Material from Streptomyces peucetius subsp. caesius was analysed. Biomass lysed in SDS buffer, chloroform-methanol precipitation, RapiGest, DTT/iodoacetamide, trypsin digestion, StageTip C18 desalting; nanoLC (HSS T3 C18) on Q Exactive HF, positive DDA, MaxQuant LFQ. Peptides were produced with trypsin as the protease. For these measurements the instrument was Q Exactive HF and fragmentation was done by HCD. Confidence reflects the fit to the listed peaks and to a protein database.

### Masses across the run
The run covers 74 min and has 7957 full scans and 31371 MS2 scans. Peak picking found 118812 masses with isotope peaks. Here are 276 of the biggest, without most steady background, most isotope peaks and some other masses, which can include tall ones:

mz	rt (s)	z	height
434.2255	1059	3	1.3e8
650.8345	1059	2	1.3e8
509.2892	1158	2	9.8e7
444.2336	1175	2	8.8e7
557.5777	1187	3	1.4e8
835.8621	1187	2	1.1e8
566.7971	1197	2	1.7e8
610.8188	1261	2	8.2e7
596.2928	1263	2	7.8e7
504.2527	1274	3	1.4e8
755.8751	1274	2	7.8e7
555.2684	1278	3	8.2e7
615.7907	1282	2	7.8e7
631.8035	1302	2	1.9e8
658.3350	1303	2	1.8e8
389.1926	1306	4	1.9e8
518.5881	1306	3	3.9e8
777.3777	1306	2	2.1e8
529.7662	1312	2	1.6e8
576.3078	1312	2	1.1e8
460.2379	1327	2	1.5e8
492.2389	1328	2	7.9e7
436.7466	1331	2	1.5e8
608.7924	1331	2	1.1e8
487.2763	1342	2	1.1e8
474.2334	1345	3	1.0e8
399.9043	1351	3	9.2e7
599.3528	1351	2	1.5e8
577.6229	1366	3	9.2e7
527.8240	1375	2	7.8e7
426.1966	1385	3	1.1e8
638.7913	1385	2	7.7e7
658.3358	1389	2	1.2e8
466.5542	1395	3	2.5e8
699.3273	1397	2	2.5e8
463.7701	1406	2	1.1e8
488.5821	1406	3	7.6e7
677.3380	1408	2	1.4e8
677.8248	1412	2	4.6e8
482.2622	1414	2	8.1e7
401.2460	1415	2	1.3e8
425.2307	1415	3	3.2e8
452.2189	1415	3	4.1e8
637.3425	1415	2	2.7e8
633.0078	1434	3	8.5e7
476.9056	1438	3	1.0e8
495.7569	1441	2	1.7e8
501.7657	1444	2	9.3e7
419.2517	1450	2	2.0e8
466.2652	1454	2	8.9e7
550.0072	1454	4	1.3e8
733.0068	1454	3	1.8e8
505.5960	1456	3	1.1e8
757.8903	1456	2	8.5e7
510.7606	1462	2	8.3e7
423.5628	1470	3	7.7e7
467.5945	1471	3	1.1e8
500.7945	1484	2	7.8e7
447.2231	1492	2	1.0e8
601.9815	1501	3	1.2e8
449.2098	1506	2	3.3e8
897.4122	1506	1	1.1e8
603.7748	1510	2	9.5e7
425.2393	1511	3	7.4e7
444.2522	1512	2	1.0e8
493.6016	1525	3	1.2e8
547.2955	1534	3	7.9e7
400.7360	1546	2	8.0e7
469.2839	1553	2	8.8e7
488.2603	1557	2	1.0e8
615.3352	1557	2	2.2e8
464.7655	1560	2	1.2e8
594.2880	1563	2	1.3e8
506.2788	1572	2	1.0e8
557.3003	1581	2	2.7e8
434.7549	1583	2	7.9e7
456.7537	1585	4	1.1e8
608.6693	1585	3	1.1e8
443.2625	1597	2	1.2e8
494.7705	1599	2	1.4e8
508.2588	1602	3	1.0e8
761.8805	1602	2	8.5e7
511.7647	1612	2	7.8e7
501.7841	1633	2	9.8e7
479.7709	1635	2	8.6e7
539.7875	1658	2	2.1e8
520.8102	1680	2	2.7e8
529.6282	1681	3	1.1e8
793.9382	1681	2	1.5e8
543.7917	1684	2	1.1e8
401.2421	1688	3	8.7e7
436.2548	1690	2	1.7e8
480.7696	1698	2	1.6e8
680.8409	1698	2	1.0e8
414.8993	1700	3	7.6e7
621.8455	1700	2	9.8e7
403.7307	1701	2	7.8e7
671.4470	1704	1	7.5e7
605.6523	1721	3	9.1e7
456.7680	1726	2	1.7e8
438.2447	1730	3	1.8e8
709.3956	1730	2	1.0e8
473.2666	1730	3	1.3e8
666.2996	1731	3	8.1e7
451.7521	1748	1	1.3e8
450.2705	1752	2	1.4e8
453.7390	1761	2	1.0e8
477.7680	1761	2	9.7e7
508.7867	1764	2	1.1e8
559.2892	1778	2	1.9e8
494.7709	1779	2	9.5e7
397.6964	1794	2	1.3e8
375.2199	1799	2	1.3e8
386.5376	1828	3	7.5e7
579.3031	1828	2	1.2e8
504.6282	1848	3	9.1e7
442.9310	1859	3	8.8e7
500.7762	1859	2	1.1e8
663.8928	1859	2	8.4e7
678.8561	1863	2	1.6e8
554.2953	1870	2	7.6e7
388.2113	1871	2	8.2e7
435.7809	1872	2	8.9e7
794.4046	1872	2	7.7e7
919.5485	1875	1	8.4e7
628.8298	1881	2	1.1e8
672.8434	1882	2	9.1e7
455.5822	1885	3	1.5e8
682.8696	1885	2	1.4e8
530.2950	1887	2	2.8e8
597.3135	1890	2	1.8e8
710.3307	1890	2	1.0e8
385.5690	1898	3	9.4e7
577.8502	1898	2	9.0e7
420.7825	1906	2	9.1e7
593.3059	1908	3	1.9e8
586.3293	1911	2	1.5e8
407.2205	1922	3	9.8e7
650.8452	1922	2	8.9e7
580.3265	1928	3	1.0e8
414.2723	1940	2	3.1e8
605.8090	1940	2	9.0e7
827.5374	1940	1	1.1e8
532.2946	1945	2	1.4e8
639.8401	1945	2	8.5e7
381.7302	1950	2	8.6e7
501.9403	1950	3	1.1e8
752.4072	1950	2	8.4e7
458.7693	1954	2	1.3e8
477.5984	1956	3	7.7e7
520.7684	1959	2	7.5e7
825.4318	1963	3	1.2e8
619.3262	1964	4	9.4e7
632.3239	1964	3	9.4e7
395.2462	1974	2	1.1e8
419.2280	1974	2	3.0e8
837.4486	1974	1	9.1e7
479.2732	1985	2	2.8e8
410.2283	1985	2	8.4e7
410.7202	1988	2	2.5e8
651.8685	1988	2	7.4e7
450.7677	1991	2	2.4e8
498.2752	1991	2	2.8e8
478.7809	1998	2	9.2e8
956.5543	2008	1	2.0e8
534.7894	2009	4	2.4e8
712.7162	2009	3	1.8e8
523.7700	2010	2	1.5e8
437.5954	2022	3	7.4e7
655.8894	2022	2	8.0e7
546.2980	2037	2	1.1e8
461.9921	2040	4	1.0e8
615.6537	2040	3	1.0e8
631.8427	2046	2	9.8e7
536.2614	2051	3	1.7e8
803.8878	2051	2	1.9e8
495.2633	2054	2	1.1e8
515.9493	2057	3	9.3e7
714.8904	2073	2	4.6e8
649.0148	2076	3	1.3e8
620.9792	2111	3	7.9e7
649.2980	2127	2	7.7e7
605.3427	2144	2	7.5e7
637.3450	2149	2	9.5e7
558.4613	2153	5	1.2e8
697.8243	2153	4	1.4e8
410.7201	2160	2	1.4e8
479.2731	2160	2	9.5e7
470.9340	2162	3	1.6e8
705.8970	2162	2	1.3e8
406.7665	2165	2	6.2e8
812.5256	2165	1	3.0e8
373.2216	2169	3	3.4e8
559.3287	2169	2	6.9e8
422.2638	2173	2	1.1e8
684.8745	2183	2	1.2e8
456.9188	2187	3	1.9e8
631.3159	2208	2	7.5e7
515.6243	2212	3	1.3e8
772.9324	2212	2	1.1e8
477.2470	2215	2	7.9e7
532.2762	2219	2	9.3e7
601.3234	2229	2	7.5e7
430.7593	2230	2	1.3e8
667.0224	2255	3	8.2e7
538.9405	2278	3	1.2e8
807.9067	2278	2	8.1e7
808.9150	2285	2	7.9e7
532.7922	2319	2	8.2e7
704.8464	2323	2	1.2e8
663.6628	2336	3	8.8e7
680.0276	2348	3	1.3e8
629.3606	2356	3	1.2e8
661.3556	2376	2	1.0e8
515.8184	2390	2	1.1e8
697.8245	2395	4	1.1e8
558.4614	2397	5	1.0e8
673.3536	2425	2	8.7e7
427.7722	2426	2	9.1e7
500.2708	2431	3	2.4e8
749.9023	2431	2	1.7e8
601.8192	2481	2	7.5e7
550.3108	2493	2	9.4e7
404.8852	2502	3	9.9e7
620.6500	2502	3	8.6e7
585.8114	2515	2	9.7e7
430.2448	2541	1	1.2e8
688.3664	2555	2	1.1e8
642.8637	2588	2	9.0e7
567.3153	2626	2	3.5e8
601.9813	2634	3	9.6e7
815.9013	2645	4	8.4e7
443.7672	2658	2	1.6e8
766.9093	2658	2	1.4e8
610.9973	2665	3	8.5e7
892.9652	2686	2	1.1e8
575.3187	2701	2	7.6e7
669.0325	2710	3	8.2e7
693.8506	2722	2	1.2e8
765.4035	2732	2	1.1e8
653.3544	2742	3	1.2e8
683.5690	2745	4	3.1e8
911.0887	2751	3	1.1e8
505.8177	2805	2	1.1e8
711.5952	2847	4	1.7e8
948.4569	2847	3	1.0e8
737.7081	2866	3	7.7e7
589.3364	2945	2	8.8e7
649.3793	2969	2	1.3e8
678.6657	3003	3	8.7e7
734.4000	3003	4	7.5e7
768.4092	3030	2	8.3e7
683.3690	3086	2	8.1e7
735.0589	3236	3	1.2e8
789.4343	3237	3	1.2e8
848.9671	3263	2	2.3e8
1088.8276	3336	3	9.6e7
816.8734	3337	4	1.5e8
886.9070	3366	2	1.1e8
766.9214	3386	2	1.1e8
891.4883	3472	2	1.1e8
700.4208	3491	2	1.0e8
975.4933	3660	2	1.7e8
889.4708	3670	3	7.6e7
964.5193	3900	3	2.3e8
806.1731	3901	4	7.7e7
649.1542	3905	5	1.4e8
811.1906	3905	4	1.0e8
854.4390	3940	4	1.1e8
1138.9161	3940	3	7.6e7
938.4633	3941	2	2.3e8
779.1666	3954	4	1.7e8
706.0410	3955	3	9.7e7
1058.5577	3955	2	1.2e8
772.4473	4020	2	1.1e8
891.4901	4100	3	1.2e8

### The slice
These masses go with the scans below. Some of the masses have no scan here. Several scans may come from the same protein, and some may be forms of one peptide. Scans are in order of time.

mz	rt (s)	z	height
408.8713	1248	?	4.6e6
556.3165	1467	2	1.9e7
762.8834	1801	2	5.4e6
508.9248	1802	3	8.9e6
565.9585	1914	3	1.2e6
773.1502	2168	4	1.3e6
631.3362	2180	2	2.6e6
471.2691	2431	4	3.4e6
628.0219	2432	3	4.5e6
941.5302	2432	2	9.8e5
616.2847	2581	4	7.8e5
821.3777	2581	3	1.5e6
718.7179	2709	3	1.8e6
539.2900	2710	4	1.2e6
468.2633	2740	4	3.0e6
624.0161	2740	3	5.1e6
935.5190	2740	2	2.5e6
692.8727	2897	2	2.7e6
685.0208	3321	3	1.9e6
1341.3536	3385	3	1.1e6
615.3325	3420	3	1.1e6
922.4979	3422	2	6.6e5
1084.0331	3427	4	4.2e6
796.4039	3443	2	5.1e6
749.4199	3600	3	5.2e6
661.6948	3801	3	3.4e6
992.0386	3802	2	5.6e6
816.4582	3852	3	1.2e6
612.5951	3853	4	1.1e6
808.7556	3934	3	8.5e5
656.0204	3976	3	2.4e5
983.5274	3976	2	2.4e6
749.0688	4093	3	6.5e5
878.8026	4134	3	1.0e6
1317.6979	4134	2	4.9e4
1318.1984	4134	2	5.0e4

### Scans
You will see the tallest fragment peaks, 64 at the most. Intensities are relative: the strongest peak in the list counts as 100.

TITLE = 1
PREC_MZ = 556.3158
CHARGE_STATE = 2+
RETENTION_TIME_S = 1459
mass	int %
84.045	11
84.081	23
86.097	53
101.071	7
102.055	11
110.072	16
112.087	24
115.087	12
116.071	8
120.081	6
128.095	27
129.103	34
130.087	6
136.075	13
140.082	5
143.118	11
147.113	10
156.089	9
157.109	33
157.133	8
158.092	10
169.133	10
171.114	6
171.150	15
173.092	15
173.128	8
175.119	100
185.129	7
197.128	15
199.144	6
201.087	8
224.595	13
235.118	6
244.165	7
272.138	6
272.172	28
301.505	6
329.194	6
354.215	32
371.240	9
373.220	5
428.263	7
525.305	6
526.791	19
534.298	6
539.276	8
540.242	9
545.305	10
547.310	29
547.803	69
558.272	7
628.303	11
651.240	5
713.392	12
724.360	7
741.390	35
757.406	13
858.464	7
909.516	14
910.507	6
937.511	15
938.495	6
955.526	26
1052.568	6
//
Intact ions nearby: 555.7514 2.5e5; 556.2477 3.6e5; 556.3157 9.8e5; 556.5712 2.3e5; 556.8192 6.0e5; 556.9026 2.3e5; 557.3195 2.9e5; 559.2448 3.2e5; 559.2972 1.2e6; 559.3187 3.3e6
Candidate sequences:
1. RPTSDALPVR (confidence 99%)
Assigned peaks: {"Imm-L/I": 86.097, "Imm-R-17": 112.087, "y1-18": 157.109, "int. AL-28": 157.133, "y1-17": 158.092, "int. PV-28": 169.133, "y1": 175.119, "int. AL": 185.129, "int. PV": 197.128, "y3-17": 354.215, "y3": 371.240, "b5-17": 540.242, "prec-18^2": 547.310, "prec-17^2": 547.803, "b6": 628.303, "a7": 713.392, "b7-17": 724.360, "b7": 741.390, "y8": 858.464, "a9": 909.516, "b9": 937.511, "y9-17": 938.495, "y9": 955.526}

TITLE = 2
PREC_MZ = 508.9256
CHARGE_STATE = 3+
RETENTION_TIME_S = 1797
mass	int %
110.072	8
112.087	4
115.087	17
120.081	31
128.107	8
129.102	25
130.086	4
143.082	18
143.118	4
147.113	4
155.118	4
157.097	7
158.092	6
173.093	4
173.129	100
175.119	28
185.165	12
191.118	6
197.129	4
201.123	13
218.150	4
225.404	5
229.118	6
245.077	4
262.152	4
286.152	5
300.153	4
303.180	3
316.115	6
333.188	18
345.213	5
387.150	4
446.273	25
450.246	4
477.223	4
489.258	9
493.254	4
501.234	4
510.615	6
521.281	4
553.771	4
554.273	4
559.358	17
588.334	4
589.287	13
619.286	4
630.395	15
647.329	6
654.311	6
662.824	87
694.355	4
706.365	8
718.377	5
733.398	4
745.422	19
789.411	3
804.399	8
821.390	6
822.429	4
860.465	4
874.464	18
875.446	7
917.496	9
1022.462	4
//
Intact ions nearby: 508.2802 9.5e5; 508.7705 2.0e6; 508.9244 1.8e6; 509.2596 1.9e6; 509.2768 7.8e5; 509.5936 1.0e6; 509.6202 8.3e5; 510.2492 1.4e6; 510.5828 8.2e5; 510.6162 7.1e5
Candidate sequences:
1. TVFAERDGQAFQR (confidence 99%)
Assigned peaks: {"Imm-R-17": 112.087, "Imm-F": 120.081, "y1-17": 158.092, "a2": 173.129, "y1": 175.119, "b2": 201.123, "y2-17": 286.152, "y2": 303.180, "y3": 450.246, "y4": 521.281, "y9^2": 553.771, "y9^2 iso1": 554.273, "y10^2": 589.287, "y11-17^2": 654.311, "y11^2": 662.824, "y6": 706.365, "y7": 821.390}

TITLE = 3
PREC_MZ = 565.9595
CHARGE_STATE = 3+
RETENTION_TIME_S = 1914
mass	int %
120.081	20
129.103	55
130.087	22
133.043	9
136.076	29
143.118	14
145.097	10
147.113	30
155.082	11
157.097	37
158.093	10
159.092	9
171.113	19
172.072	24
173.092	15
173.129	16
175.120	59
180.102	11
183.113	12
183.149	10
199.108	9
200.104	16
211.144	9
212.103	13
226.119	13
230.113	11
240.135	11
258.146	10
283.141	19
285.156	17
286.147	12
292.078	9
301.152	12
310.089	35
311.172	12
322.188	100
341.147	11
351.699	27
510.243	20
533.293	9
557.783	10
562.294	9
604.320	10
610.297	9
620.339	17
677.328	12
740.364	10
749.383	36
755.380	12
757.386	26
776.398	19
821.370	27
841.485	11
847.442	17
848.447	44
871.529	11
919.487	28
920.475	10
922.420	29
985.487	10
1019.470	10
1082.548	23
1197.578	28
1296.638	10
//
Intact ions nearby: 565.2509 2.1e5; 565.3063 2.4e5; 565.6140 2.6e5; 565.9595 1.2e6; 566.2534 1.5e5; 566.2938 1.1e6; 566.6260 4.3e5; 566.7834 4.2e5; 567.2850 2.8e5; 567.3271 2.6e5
Candidate sequences:
1. VGATAVDYAVESERTK (confidence 98%)
Assigned peaks: {"a2": 129.103, "y1-17": 130.087, "Imm-Y": 136.076, "y1": 147.113, "b2": 157.097, "int. GAT-18": 212.103, "int. GAT": 230.113, "int. GATA": 301.152, "b4-18": 311.172, "y5": 620.339, "y6": 749.383, "y7": 848.447, "y8": 919.487, "y9": 1082.548, "y10": 1197.578, "y11": 1296.638}
Likely interfering peptide: GNLAVDGC[+57.0215]VVK (2+), giving b2 172.072, b3 285.156, y6 677.328, y7 776.398, y8 847.442, b10 985.487

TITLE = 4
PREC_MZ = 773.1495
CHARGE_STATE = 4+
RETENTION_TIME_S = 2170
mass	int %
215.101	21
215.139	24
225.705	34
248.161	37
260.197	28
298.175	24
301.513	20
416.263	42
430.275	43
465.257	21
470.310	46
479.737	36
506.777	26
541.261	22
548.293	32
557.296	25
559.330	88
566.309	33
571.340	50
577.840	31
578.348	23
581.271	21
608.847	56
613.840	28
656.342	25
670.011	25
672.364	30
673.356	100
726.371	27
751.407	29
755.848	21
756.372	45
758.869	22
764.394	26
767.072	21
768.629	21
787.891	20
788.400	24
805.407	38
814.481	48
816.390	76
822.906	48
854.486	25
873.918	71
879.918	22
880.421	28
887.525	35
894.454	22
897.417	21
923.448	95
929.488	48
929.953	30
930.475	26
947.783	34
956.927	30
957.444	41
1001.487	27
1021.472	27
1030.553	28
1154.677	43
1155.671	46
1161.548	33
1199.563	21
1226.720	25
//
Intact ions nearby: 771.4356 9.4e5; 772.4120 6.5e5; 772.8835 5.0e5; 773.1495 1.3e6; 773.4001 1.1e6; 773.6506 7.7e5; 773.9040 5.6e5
Candidate sequences: no reliable match

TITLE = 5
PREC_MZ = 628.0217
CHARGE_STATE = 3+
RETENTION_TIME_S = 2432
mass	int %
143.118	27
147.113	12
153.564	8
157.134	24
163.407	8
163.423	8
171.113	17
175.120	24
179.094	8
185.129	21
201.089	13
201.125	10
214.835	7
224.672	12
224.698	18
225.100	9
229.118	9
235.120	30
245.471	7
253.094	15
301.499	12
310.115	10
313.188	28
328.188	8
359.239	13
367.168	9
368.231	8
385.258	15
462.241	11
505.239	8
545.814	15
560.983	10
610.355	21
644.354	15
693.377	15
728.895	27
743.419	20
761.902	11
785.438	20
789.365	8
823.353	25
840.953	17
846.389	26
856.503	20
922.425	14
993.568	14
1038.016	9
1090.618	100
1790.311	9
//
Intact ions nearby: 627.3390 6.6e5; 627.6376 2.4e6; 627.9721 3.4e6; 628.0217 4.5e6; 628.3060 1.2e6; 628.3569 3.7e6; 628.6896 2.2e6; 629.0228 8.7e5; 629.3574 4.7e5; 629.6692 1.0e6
Candidate sequences:
1. IAQLAASHPHLVC[+57.0215]VPIR (confidence 99%)
Assigned peaks: {"a2": 157.134, "y1": 175.120, "b2": 185.129, "int. SH": 225.100, "int. HP": 235.120, "b3": 313.188, "y3-17": 368.231, "y3": 385.258, "y9^2": 545.814, "y5": 644.354, "y12^2": 693.377, "y13^2": 728.895, "y6": 743.419, "y14^2": 785.438, "y15-17^2": 840.953, "y7": 856.503, "y8": 993.568, "y9": 1090.618}
Likely interfering peptide: AVVDHGDEVIGFHDGWK (3+), giving y1 147.113, b2 171.113, y4 505.239, y6 789.365, b8 823.353, y7 846.389, b9 922.425

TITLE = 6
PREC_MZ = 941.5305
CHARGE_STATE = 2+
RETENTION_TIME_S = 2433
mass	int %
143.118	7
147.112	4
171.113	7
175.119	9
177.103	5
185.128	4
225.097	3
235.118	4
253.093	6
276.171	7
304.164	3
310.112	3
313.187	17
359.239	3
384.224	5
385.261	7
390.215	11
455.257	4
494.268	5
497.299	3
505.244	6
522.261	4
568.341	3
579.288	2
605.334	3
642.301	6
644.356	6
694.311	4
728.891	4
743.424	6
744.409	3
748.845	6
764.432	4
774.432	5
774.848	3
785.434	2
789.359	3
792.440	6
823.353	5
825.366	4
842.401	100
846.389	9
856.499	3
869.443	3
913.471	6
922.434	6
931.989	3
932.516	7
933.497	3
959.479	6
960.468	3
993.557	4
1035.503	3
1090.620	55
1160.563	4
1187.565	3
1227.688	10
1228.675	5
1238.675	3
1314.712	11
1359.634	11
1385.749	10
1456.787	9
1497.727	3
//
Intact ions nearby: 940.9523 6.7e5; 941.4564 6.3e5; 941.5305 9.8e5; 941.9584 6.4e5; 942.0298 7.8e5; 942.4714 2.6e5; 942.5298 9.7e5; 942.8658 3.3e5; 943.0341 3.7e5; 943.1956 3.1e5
Same neutral mass as scan 5, in a different charge state and at about the same time. Shared peaks include that scan's y3, y5, y6, y7, y8, y9, y13^2 and y14^2.
Candidate sequences:
1. IAQLAASHPHLVC[+57.0215]VPIR (confidence 99%)
Assigned peaks: {"y1": 175.119, "b2": 185.128, "b3": 313.187, "int. AQLA": 384.224, "y3": 385.261, "b5": 497.299, "b6": 568.341, "y5": 644.356, "y13^2": 728.891, "y6": 743.424, "b8-18": 774.432, "y14^2": 785.434, "b8": 792.440, "y7": 856.499, "prec-18^2": 932.516, "y8": 993.557, "y9": 1090.620, "y10": 1227.688, "y11": 1314.712, "y12": 1385.749, "y13": 1456.787}
Likely interfering peptide: AVVDHGDEVIGFHDGWK (2+), giving y1 147.112, b2 171.113, y3 390.215, y4 505.244, b6 579.288, y5 642.301, b8 823.353, y7 846.389, y8 959.479, y12 1359.634

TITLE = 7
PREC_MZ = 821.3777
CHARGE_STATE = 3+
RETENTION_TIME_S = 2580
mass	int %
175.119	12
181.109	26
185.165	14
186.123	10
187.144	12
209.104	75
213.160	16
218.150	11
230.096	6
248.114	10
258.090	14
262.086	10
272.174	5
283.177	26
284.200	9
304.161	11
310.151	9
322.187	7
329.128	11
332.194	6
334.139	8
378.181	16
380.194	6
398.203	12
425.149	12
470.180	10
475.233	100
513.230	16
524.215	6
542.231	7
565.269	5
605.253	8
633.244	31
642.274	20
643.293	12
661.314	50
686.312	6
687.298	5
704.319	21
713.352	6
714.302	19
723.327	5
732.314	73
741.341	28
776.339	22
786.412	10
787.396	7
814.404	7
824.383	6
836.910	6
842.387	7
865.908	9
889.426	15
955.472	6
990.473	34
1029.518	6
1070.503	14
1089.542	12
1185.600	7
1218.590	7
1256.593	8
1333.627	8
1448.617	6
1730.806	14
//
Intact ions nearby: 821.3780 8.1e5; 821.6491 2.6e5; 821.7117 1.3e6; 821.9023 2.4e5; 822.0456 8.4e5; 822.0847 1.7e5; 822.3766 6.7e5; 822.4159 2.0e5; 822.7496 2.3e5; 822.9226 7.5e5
Candidate sequences:
1. HATC[+57.0215]YVPGKDDEVTIDWPC[+57.0215]AK (confidence 99%)
Assigned peaks: {"a2": 181.109, "int. GK": 186.123, "b2": 209.104, "y2": 218.150, "int. PC[+57.0215]-28": 230.096, "int. PC[+57.0215]": 258.090, "int. TC[+57.0215]": 262.086, "int. PGK": 283.177, "b3": 310.151, "int. PC[+57.0215]A": 329.128, "y3": 378.181, "int. PGKD": 398.203, "int. TC[+57.0215]Y": 425.149, "b4": 470.180, "y4": 475.233, "int. PGKDD": 513.230, "int. TC[+57.0215]YV": 524.215, "a5": 605.253, "b5": 633.244, "int. PGKDDE": 642.274, "y5": 661.314, "b12^2": 687.298, "a6": 704.319, "b6-18": 714.302, "b6": 732.314, "y6": 776.339, "y15^2": 865.908, "y7": 889.426, "y8": 990.473, "y9": 1089.542, "y10": 1218.590, "y15": 1730.806}

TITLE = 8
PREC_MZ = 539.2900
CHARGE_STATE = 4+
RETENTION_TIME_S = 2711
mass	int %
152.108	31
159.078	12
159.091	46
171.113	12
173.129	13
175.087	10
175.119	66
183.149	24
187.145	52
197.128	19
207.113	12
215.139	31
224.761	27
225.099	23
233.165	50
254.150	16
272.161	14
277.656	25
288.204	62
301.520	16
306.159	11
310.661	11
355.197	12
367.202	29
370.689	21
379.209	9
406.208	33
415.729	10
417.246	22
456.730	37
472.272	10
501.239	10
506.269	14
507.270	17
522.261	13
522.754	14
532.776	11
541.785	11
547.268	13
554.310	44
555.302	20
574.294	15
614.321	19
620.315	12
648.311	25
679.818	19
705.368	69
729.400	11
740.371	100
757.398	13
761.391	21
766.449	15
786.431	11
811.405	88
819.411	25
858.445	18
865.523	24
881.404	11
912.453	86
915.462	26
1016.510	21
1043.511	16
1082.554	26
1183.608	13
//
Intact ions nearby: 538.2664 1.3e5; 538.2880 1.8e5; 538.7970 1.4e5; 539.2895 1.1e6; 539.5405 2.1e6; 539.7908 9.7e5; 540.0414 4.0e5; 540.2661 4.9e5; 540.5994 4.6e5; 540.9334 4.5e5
Candidate sequences:
1. LTENRFPLTGLTAGEHELR (confidence 99%)
Assigned peaks: {"int. TG": 159.078, "int. GL": 171.113, "y1": 175.119, "a2": 187.145, "b2-18": 197.128, "b2": 215.139, "int. LTG-18": 254.150, "int. LTG": 272.161, "y4^2": 277.656, "y2": 288.204, "y6^2": 370.689, "y7^2": 406.208, "y3": 417.246, "y8^2": 456.730, "int. TENR": 501.239, "y10-18^2": 532.776, "y10^2": 541.785, "y4": 554.310, "b5": 614.321, "y6": 740.371, "b6": 761.391, "y7": 811.405, "b7": 858.445, "y8": 912.453, "y10": 1082.554, "y11": 1183.608}
Likely interfering peptide: LFWESHNPTQGFR (3+), giving y3 379.209, y4 507.270, y6 705.368, y7 819.411

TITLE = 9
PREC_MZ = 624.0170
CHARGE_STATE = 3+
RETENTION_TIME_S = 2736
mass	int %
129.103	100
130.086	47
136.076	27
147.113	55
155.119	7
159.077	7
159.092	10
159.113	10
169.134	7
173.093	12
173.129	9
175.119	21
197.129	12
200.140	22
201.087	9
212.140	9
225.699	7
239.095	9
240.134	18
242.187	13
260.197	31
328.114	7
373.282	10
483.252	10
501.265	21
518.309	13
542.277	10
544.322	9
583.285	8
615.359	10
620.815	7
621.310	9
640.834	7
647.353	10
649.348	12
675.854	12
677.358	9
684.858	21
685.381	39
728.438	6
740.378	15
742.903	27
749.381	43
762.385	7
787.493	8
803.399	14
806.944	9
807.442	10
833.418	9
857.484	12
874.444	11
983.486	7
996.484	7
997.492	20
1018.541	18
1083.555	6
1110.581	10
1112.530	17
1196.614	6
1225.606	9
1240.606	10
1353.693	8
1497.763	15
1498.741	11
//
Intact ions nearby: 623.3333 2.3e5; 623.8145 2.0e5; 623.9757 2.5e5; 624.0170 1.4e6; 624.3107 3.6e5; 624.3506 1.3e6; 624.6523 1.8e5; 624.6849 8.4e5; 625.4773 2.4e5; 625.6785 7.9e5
Candidate sequences:
1. GSLKDVRPDDLTAEIIK (confidence 99%)
Assigned peaks: {"y1-18": 129.103, "y1-17": 130.086, "y1": 147.113, "int. TA": 173.093, "int. AE": 201.087, "b3-18": 240.134, "y2-18": 242.187, "y2": 260.197, "int. PDD": 328.114, "y3": 373.282, "b5-18": 483.252, "b5": 501.265, "b10^2": 542.277, "b12-17^2": 640.834, "b12^2": 649.348, "b13-18^2": 675.854, "b13^2": 684.858, "y12^2": 685.381, "b14-18^2": 740.378, "y13^2": 742.903, "b14^2": 749.381, "y7": 787.493, "y14^2": 806.944, "y14^2 iso1": 807.442, "b10": 1083.555, "b11": 1196.614, "b14": 1497.763}

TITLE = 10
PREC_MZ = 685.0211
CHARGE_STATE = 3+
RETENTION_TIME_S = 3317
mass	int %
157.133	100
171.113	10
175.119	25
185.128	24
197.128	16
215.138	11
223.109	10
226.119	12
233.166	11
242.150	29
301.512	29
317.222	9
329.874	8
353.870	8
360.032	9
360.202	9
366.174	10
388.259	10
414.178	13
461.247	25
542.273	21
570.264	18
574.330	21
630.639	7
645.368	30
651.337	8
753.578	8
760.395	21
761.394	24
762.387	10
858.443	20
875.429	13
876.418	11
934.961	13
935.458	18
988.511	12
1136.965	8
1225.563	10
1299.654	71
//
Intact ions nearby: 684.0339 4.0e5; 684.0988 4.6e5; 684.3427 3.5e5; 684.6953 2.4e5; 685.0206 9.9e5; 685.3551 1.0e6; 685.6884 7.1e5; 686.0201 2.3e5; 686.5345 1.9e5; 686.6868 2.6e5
Candidate sequences: no reliable match

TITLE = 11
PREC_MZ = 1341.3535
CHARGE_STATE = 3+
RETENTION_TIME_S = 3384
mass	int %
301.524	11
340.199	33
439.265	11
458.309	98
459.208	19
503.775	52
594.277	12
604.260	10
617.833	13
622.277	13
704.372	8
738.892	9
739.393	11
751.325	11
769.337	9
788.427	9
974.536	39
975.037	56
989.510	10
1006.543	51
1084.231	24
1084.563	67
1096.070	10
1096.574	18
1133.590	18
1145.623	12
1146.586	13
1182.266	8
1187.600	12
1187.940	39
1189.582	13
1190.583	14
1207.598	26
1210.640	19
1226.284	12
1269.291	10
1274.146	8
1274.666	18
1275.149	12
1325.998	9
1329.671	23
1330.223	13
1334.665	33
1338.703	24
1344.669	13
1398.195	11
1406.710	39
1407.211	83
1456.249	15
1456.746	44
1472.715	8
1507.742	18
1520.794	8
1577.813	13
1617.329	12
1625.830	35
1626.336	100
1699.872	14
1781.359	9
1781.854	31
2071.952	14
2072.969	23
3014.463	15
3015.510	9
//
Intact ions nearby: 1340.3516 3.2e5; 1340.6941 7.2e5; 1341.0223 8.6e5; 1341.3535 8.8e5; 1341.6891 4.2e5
Candidate sequences: no peptide assigned

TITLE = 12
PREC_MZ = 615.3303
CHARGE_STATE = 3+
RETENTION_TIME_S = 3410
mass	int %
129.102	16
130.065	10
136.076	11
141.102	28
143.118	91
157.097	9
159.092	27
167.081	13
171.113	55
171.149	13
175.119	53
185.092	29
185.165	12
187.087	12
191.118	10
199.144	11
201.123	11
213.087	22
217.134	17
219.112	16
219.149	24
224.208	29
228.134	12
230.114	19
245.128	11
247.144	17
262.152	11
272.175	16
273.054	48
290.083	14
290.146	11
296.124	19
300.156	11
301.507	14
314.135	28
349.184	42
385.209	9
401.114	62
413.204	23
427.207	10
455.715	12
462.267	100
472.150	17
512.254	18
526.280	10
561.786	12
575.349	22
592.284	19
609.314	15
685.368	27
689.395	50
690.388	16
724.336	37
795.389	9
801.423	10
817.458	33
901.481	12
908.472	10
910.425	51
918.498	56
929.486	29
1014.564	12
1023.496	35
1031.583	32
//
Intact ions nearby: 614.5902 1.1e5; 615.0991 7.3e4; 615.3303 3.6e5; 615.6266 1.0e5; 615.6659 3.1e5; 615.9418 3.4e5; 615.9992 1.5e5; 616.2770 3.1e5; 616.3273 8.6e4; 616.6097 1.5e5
Candidate sequences:
1. AVETPSEVLTQNILSSR (confidence 99%)
Assigned peaks: {"a2": 143.118, "b2": 171.113, "y1": 175.119, "y2-17": 245.128, "y2": 262.152, "int. PSE-18": 296.124, "b3": 300.156, "int. PSE": 314.135, "y3": 349.184, "int. PSEV": 413.204, "y4": 462.267, "y5": 575.349, "y6": 689.395, "b8-18": 795.389, "y7": 817.458, "y8-17": 901.481, "b9-18": 908.472, "y8": 918.498, "y9-17": 1014.564, "y9": 1031.583}

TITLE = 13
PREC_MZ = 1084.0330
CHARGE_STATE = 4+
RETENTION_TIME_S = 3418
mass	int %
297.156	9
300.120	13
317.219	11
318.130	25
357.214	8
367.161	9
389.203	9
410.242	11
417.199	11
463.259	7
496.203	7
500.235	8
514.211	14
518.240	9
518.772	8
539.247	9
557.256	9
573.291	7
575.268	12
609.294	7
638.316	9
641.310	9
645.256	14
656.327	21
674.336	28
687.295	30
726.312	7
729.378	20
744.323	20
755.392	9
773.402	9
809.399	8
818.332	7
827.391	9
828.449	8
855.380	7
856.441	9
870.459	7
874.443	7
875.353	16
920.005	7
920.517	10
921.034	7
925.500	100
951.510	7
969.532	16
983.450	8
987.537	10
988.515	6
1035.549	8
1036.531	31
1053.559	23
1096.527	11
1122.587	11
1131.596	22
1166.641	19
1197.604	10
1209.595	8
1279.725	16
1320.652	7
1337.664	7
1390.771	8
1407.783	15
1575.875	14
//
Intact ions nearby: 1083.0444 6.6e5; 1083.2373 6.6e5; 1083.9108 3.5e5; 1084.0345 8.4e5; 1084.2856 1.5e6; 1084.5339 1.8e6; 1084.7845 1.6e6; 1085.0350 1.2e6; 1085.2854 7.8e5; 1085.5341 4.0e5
Candidate sequences: none found

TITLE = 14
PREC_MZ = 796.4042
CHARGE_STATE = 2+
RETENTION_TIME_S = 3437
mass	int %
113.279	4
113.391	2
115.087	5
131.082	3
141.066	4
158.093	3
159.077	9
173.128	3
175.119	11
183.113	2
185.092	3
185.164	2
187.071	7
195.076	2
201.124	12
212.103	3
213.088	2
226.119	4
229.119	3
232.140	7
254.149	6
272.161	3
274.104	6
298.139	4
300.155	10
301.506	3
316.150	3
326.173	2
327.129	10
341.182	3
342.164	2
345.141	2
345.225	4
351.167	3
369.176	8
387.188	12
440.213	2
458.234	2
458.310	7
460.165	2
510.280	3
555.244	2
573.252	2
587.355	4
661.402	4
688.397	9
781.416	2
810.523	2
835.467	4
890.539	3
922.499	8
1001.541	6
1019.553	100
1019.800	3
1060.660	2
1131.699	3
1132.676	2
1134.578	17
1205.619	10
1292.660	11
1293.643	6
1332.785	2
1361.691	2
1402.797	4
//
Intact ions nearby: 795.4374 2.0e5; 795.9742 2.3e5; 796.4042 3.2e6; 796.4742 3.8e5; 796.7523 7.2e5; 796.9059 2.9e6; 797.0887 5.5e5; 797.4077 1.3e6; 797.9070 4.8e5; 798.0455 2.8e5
Candidate sequences:
1. ADLSADPSFTELLGR (confidence 99%)
Assigned peaks: {"y1-17": 158.093, "a2": 159.077, "int. LS-28": 173.128, "y1": 175.119, "int. LS-18": 183.113, "int. PS": 185.092, "b2": 187.071, "int. LS": 201.124, "int. DP": 213.088, "int. DL": 229.119, "y2": 232.140, "a3": 272.161, "int. SAD": 274.104, "int. DLS-18": 298.139, "b3": 300.155, "int. DLS": 316.150, "y3": 345.225, "b4-18": 369.176, "b4": 387.188, "b5-18": 440.213, "y4": 458.310, "y9^2": 510.280, "b6-18": 555.244, "b6": 573.252, "y5": 587.355, "y6": 688.397, "y7": 835.467, "y8": 922.499, "y9-18": 1001.541, "y9": 1019.553, "y10": 1134.578, "y11": 1205.619, "y12": 1292.660}

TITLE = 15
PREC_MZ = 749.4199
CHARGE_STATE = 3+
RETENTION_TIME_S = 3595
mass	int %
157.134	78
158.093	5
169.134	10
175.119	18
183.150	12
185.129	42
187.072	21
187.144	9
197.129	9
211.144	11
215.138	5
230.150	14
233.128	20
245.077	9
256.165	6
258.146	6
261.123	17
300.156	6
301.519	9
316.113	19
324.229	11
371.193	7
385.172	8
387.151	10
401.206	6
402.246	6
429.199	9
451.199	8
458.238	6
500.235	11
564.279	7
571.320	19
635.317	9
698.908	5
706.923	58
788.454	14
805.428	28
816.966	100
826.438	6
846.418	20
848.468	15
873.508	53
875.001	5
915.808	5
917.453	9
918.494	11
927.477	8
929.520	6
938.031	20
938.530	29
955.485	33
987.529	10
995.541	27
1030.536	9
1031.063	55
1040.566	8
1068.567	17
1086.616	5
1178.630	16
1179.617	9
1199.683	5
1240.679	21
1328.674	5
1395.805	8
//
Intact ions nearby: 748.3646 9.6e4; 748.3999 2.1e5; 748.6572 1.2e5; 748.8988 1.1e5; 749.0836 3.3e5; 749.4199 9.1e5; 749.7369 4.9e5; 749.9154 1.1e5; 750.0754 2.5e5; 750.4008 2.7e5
Candidate sequences: no peptide assigned

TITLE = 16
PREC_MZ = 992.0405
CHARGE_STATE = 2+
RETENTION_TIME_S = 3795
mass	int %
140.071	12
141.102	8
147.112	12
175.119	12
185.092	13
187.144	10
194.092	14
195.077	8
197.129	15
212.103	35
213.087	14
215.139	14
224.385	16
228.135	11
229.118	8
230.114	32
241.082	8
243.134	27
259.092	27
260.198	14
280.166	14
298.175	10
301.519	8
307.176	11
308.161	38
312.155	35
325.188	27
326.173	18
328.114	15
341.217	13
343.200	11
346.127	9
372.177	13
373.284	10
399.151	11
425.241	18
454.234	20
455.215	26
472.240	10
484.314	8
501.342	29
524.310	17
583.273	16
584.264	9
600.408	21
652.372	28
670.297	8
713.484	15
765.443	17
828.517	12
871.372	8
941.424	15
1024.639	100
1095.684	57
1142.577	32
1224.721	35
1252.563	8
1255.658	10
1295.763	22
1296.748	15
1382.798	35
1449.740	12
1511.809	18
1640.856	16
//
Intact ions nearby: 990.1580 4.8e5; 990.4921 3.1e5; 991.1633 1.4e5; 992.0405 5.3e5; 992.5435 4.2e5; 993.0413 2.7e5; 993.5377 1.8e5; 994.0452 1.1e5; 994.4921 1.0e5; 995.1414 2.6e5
Candidate sequences:
1. QTIEESAEAPVDIVQILK (confidence 99%)
Assigned peaks: {"y1": 147.112, "int. TI-28": 187.144, "int. PV": 197.129, "b2-18": 212.103, "b2-17": 213.087, "int. TI": 215.139, "int. VQ": 228.135, "int. DI": 229.118, "b2": 230.114, "int. EE-18": 241.082, "int. IE": 243.134, "int. EE": 259.092, "y2": 260.198, "int. PVD": 312.155, "b3-18": 325.188, "b3-17": 326.173, "int. EES-18": 328.114, "int. IVQ": 341.217, "b3": 343.200, "int. EES": 346.127, "int. IEE": 372.177, "y3": 373.284, "int. PVDI": 425.241, "b4-18": 454.234, "b4-17": 455.215, "b4": 472.240, "y4-17": 484.314, "y4": 501.342, "int. PVDIV": 524.310, "b5-18": 583.273, "b5-17": 584.264, "y5": 600.408, "b6-18": 670.297, "y6": 713.484, "y7": 828.517, "b8-17": 871.372, "b9-18": 941.424, "y9": 1024.639, "y10": 1095.684, "y11": 1224.721, "b12-18": 1252.563, "y12": 1295.763, "y13": 1382.798, "y14": 1511.809, "y15": 1640.856}

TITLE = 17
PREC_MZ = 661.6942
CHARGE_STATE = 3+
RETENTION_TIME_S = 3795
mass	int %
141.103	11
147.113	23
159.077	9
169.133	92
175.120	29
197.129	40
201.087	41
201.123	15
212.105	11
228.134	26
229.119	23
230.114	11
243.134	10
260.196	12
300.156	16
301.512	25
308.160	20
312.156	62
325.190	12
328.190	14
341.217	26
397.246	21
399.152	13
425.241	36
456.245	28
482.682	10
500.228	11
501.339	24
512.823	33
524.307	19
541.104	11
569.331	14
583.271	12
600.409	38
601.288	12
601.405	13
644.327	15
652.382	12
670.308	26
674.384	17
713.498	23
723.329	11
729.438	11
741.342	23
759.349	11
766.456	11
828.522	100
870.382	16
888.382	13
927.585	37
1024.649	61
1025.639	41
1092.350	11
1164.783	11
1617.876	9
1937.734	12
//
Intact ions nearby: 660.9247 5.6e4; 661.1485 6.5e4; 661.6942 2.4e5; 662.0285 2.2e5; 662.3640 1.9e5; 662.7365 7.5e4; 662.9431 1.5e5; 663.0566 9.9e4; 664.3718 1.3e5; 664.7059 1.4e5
Same neutral mass as scan 16, in a different charge state and at about the same time. Shared peaks include scan 16's b2, y1, y2, y4, y5, y6, y7 and y9.
Candidate sequences:
1. QTIEESAEAPVDIVQILK (confidence 99%)
Assigned peaks: {"y1": 147.113, "b2-18": 212.105, "b2": 230.114, "y2": 260.196, "int. PVD": 312.156, "b3-18": 325.190, "int. VDI": 328.190, "int. IVQ": 341.217, "int. PVDI": 425.241, "int. DIVQ": 456.245, "y4": 501.339, "y9^2": 512.823, "int. PVDIV": 524.307, "b5-18": 583.271, "y5": 600.409, "b5": 601.288, "b6-18": 670.308, "y6": 713.498, "b7-18": 741.342, "b7": 759.349, "y7": 828.522, "b8-18": 870.382, "b8": 888.382, "y8": 927.585, "y9": 1024.649}

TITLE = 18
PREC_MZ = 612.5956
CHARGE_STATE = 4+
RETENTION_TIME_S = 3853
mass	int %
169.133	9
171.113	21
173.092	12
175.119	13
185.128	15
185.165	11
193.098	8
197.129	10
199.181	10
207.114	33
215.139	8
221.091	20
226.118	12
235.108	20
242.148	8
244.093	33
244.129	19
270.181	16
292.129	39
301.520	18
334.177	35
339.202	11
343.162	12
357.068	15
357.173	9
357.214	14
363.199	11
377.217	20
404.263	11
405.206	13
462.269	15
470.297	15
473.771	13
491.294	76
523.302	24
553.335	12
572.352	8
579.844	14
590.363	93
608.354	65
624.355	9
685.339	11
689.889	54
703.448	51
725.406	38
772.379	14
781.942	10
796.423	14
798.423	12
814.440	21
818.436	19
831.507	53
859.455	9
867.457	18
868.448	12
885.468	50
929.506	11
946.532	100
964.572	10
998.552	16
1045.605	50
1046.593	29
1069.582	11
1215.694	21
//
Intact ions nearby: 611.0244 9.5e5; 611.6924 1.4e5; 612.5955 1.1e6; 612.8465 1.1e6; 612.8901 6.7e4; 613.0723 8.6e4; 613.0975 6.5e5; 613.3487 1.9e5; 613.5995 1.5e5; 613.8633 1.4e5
Candidate sequences:
1. DKILTADGALAYGLVDQIVSTRK (confidence 99%)
Assigned peaks: {"int. GL": 171.113, "int. TA": 173.092, "int. AL": 185.128, "int. YG-28": 193.098, "int. LT-18": 197.129, "int. AY-28": 207.114, "int. LT": 215.139, "int. YG": 221.091, "b2-18": 226.118, "int. AY": 235.108, "int. QI": 242.148, "int. DQ": 244.093, "b2": 244.129, "int. GLV": 270.181, "int. AYG": 292.129, "int. YGL": 334.177, "b3-18": 339.202, "int. VDQ": 343.162, "b3": 357.214, "y3": 404.263, "b4": 470.297, "y8^2": 473.771, "y4": 491.294, "y9^2": 523.302, "b5-18": 553.335, "y5-18": 572.352, "y10^2": 579.844, "y5": 590.363, "y11^2": 608.354, "y12^2": 689.889, "y6": 703.448, "y13^2": 725.406, "y14^2": 781.942, "b8-18": 796.423, "b8": 814.440, "y7": 831.507, "b9-18": 867.457, "b9-17": 868.448, "b9": 885.468, "b18^2": 929.506, "y8": 946.532, "b10": 998.552, "y9": 1045.605, "b11": 1069.582, "y11": 1215.694}

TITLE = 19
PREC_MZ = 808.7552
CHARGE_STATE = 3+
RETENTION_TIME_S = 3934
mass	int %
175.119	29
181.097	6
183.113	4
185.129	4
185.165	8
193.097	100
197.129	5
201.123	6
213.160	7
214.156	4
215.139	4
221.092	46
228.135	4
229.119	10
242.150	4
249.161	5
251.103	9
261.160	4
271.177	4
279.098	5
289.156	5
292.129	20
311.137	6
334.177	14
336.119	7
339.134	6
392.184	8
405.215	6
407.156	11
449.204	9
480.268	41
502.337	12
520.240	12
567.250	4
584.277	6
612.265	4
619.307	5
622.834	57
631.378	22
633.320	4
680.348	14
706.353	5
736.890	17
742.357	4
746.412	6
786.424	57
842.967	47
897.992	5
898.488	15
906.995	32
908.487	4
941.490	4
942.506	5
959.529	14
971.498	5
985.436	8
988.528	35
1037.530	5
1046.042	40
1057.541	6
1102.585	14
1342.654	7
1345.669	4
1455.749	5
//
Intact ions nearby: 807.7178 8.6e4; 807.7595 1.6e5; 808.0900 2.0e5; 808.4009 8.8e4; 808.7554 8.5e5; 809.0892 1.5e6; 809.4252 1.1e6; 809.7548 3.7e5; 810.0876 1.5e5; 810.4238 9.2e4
Candidate sequences:
1. GYLDYQIVIDAVDGRDELTLR (confidence 99%)
Assigned peaks: {"y1": 175.119, "int. IV-28": 185.165, "a2": 193.097, "int. LT-18": 197.129, "int. LD-28": 201.123, "int. IV": 213.160, "int. QI-28": 214.156, "int. LT": 215.139, "b2": 221.092, "int. LD": 229.119, "int. QI": 242.150, "int. DY-28": 251.103, "y2-17": 271.177, "int. DY": 279.098, "int. YQ": 292.129, "b3": 334.177, "int. YLD": 392.184, "int. YQI": 405.215, "int. DYQ": 407.156, "b4": 449.204, "y8^2": 480.268, "y4": 502.337, "int. LDYQ": 520.240, "b5": 612.265, "y11^2": 622.834, "y5": 631.378, "y12^2": 680.348, "y13^2": 736.890, "y6": 746.412, "y14^2": 786.424, "y15^2": 842.967, "y16-18^2": 897.992, "y16-17^2": 898.488, "y16^2": 906.995, "y8-17": 942.506, "y8": 959.529, "y17^2": 988.528, "y18-17^2": 1037.530, "y18^2": 1046.042, "y19^2": 1102.585, "y12-17": 1342.654, "y13-17": 1455.749}

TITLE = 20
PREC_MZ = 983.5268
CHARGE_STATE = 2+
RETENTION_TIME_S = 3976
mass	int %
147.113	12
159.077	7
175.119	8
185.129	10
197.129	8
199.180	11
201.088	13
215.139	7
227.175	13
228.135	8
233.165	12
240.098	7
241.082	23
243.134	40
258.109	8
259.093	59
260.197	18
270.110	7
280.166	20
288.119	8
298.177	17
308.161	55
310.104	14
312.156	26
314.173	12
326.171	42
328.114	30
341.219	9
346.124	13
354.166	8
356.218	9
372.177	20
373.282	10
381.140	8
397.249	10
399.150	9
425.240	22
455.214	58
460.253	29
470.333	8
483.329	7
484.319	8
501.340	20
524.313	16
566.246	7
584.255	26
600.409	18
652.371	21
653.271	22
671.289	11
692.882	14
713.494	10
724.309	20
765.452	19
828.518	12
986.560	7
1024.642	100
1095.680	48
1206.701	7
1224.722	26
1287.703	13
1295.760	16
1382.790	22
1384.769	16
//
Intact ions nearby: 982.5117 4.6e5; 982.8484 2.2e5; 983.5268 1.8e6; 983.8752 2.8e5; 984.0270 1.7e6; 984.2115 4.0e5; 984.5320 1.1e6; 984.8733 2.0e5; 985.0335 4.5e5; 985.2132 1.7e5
Relative to scan 17, the neutral mass is about 17.02 Da lighter. Shared peaks include scan 17's y1, y2, y4, y5, y6, y7 and y9. Shifted by that mass: scan 17's b5 to 584.255.
Candidate sequences:
1. [-17.0265]-QTIEESAEAPVDIVQILK (confidence 99%)
Assigned peaks: {"y1": 147.113, "int. SA": 159.077, "int. PV": 197.129, "int. IL-28": 199.180, "int. AE": 201.088, "int. TI": 215.139, "int. IL": 227.175, "int. VQ": 228.135, "int. EE-18": 241.082, "int. IE": 243.134, "int. EE": 259.093, "y2": 260.197, "int. ESA-18": 270.110, "int. ESA": 288.119, "a3": 298.177, "b3-18": 308.161, "int. PVD": 312.156, "b3": 326.171, "int. EES-18": 328.114, "int. IVQ": 341.219, "int. EES": 346.124, "int. IEE-18": 354.166, "int. IEE": 372.177, "y3": 373.282, "int. PVDI": 425.240, "b4": 455.214, "y4-18": 483.329, "y4-17": 484.319, "y4": 501.340, "b5-18": 566.246, "b5": 584.255, "y5": 600.409, "int. PVDIVQ": 652.371, "b6": 671.289, "y6": 713.494, "b7-18": 724.309, "y7": 828.518, "y9": 1024.642, "y10": 1095.680, "y11-18": 1206.701, "y11": 1224.722, "y12": 1295.760, "y13": 1382.790}
Likely interfering peptide: LAELPLGGTAVGTGINTPPGFSAAVIAEVAR (3+), giving y1 175.119, b2 185.129, b3 314.173, y10 986.560, y13 1287.703, y14 1384.769

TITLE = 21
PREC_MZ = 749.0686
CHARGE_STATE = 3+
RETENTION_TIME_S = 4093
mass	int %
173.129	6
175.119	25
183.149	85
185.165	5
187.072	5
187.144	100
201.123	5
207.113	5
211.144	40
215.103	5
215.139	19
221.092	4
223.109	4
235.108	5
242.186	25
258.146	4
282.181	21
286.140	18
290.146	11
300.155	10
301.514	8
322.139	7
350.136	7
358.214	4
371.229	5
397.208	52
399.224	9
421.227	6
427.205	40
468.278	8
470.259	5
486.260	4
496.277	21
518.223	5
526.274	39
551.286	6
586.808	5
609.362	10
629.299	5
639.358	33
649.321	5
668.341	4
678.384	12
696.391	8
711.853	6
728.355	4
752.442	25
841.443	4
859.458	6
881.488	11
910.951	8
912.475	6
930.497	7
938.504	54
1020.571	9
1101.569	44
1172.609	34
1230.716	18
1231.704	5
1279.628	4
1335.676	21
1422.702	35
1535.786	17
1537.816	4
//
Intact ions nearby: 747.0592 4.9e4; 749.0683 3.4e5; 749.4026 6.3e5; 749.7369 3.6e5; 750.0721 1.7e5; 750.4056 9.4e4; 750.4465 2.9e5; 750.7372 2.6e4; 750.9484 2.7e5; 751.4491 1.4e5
Candidate sequences:
1. TLPIADVLSYAYGELLVHDR (confidence 99%)
Assigned peaks: {"int. LS-28": 173.129, "y1": 175.119, "int. LP-28": 183.149, "int. AD": 187.072, "a2": 187.144, "int. LS": 201.123, "int. YA-28": 207.113, "int. LP": 211.144, "int. DV": 215.103, "b2": 215.139, "int. YG": 221.092, "int. YA": 235.108, "int. PIA": 282.181, "int. ADV": 286.140, "y2": 290.146, "int. IAD": 300.155, "int. SYA": 322.139, "int. YGE": 350.136, "int. PIAD": 397.208, "int. IADV": 399.224, "y3": 427.205, "int. PIADV": 496.277, "y4": 526.274, "y9^2": 551.286, "y10^2": 586.808, "int. PIADVL": 609.362, "y5": 639.358, "y11^2": 668.341, "y12^2": 711.853, "y6": 752.442, "y7": 881.488, "y8": 938.504, "y9": 1101.569, "y10": 1172.609, "y11": 1335.676, "y12": 1422.702, "y13": 1535.786}

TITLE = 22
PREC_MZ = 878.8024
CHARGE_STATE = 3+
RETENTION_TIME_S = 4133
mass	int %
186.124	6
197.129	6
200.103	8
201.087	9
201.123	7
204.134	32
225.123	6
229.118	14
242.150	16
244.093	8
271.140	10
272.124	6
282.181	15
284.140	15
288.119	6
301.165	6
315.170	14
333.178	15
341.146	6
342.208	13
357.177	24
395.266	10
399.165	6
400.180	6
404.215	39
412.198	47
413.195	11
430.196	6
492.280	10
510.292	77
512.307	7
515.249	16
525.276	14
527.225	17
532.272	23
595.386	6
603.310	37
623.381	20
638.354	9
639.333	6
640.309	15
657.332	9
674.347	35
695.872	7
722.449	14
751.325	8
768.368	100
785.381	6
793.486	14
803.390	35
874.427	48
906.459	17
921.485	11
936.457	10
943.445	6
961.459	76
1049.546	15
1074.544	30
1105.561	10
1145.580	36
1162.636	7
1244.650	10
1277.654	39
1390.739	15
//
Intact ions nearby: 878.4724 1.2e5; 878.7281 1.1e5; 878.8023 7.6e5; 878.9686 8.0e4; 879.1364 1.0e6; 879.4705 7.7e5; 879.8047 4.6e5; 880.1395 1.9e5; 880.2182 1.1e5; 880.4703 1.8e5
Candidate sequences:
1. LQDPWQPALLDLVALSAEAAQAEGK (confidence 99%)
Assigned peaks: {"y2-18": 186.124, "int. AQ": 200.103, "int. AE": 201.087, "int. LS": 201.123, "y2": 204.134, "b2-17": 225.123, "int. LD": 229.118, "b2": 242.150, "int. QD": 244.093, "int. AAQ": 271.140, "int. AEA": 272.124, "int. PAL": 282.181, "int. PW": 284.140, "int. SAE": 288.119, "y3-18": 315.170, "y3": 333.178, "int. QDP": 341.146, "b3": 357.177, "int. PALL": 395.266, "int. DPW": 399.165, "int. EAAQ": 400.180, "y4": 404.215, "int. PWQ": 412.198, "int. PALLD": 510.292, "y5-17": 515.249, "int. QDPW": 527.225, "y5": 532.272, "y6": 603.310, "int. PALLDL": 623.381, "b5": 640.309, "y7": 674.347, "b6": 768.368, "y8-18": 785.381, "y8": 803.390, "y9": 874.427, "b8": 936.457, "y10-18": 943.445, "y10": 961.459, "b9": 1049.546, "y11": 1074.544, "y12": 1145.580, "b10": 1162.636, "y13": 1244.650, "b11": 1277.654, "b12": 1390.739}

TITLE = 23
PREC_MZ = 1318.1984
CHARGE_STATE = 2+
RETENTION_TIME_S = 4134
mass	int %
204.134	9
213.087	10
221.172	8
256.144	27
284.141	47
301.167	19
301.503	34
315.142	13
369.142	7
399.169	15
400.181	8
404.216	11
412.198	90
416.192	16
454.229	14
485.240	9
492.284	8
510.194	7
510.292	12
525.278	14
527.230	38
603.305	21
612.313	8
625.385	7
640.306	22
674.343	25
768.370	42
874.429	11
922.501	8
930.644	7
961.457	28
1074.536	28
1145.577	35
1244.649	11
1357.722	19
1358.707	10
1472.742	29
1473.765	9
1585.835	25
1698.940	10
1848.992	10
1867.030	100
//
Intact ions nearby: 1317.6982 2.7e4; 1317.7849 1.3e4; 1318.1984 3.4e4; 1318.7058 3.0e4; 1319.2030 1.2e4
Candidate sequences:
1. LQDPWQPALLDLVALSAEAAQAEGK as its M+1 isotope (confidence 99%)
Assigned peaks: {"y2": 204.134, "int. DP": 213.087, "int. PW-28": 256.144, "int. PW": 284.141, "int. WQ": 315.142, "int. DPW": 399.169, "int. EAAQ": 400.181, "y4": 404.216, "int. PWQ": 412.198, "b4": 454.229, "int. PALLD": 510.292, "y6": 603.305, "a5": 612.313, "b5": 640.306, "y7": 674.343, "b6": 768.370, "y9": 874.429, "y10": 961.457, "y11": 1074.536, "y12": 1145.577, "y13": 1244.649, "y14": 1357.722, "y15": 1472.742, "y16": 1585.835, "y17": 1698.940, "y19-18": 1848.992, "y19": 1867.030}

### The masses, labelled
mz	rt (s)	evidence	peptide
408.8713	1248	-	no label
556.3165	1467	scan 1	RPTSDALPVR
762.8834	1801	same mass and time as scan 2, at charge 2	TVFAERDGQAFQR
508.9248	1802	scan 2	TVFAERDGQAFQR
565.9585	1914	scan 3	VGATAVDYAVESERTK
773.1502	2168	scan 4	no label
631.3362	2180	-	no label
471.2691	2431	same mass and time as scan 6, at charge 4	IAQLAASHPHLVC[+57.0215]VPIR
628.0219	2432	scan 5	IAQLAASHPHLVC[+57.0215]VPIR
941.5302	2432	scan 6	IAQLAASHPHLVC[+57.0215]VPIR
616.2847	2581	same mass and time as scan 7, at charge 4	HATC[+57.0215]YVPGKDDEVTIDWPC[+57.0215]AK
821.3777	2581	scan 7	HATC[+57.0215]YVPGKDDEVTIDWPC[+57.0215]AK
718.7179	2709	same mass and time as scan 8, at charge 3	LTENRFPLTGLTAGEHELR
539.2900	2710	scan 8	LTENRFPLTGLTAGEHELR
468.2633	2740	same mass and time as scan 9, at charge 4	GSLKDVRPDDLTAEIIK
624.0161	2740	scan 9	GSLKDVRPDDLTAEIIK
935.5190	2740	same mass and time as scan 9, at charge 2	GSLKDVRPDDLTAEIIK
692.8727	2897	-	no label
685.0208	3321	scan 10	no label
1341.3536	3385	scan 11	no label
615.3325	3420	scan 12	AVETPSEVLTQNILSSR
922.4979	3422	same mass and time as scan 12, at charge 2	AVETPSEVLTQNILSSR
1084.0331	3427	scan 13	no label
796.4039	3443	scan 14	ADLSADPSFTELLGR
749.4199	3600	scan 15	no label
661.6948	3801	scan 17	QTIEESAEAPVDIVQILK
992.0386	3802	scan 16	QTIEESAEAPVDIVQILK
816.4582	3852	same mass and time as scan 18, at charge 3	DKILTADGALAYGLVDQIVSTRK
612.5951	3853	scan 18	DKILTADGALAYGLVDQIVSTRK
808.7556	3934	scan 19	GYLDYQIVIDAVDGRDELTLR
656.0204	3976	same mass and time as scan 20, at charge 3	[-17.0265]-QTIEESAEAPVDIVQILK
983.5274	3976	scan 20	[-17.0265]-QTIEESAEAPVDIVQILK
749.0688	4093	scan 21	TLPIADVLSYAYGELLVHDR
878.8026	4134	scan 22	LQDPWQPALLDLVALSAEAAQAEGK
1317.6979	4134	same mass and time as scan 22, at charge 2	LQDPWQPALLDLVALSAEAAQAEGK
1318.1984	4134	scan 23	LQDPWQPALLDLVALSAEAAQAEGK as its M+1 isotope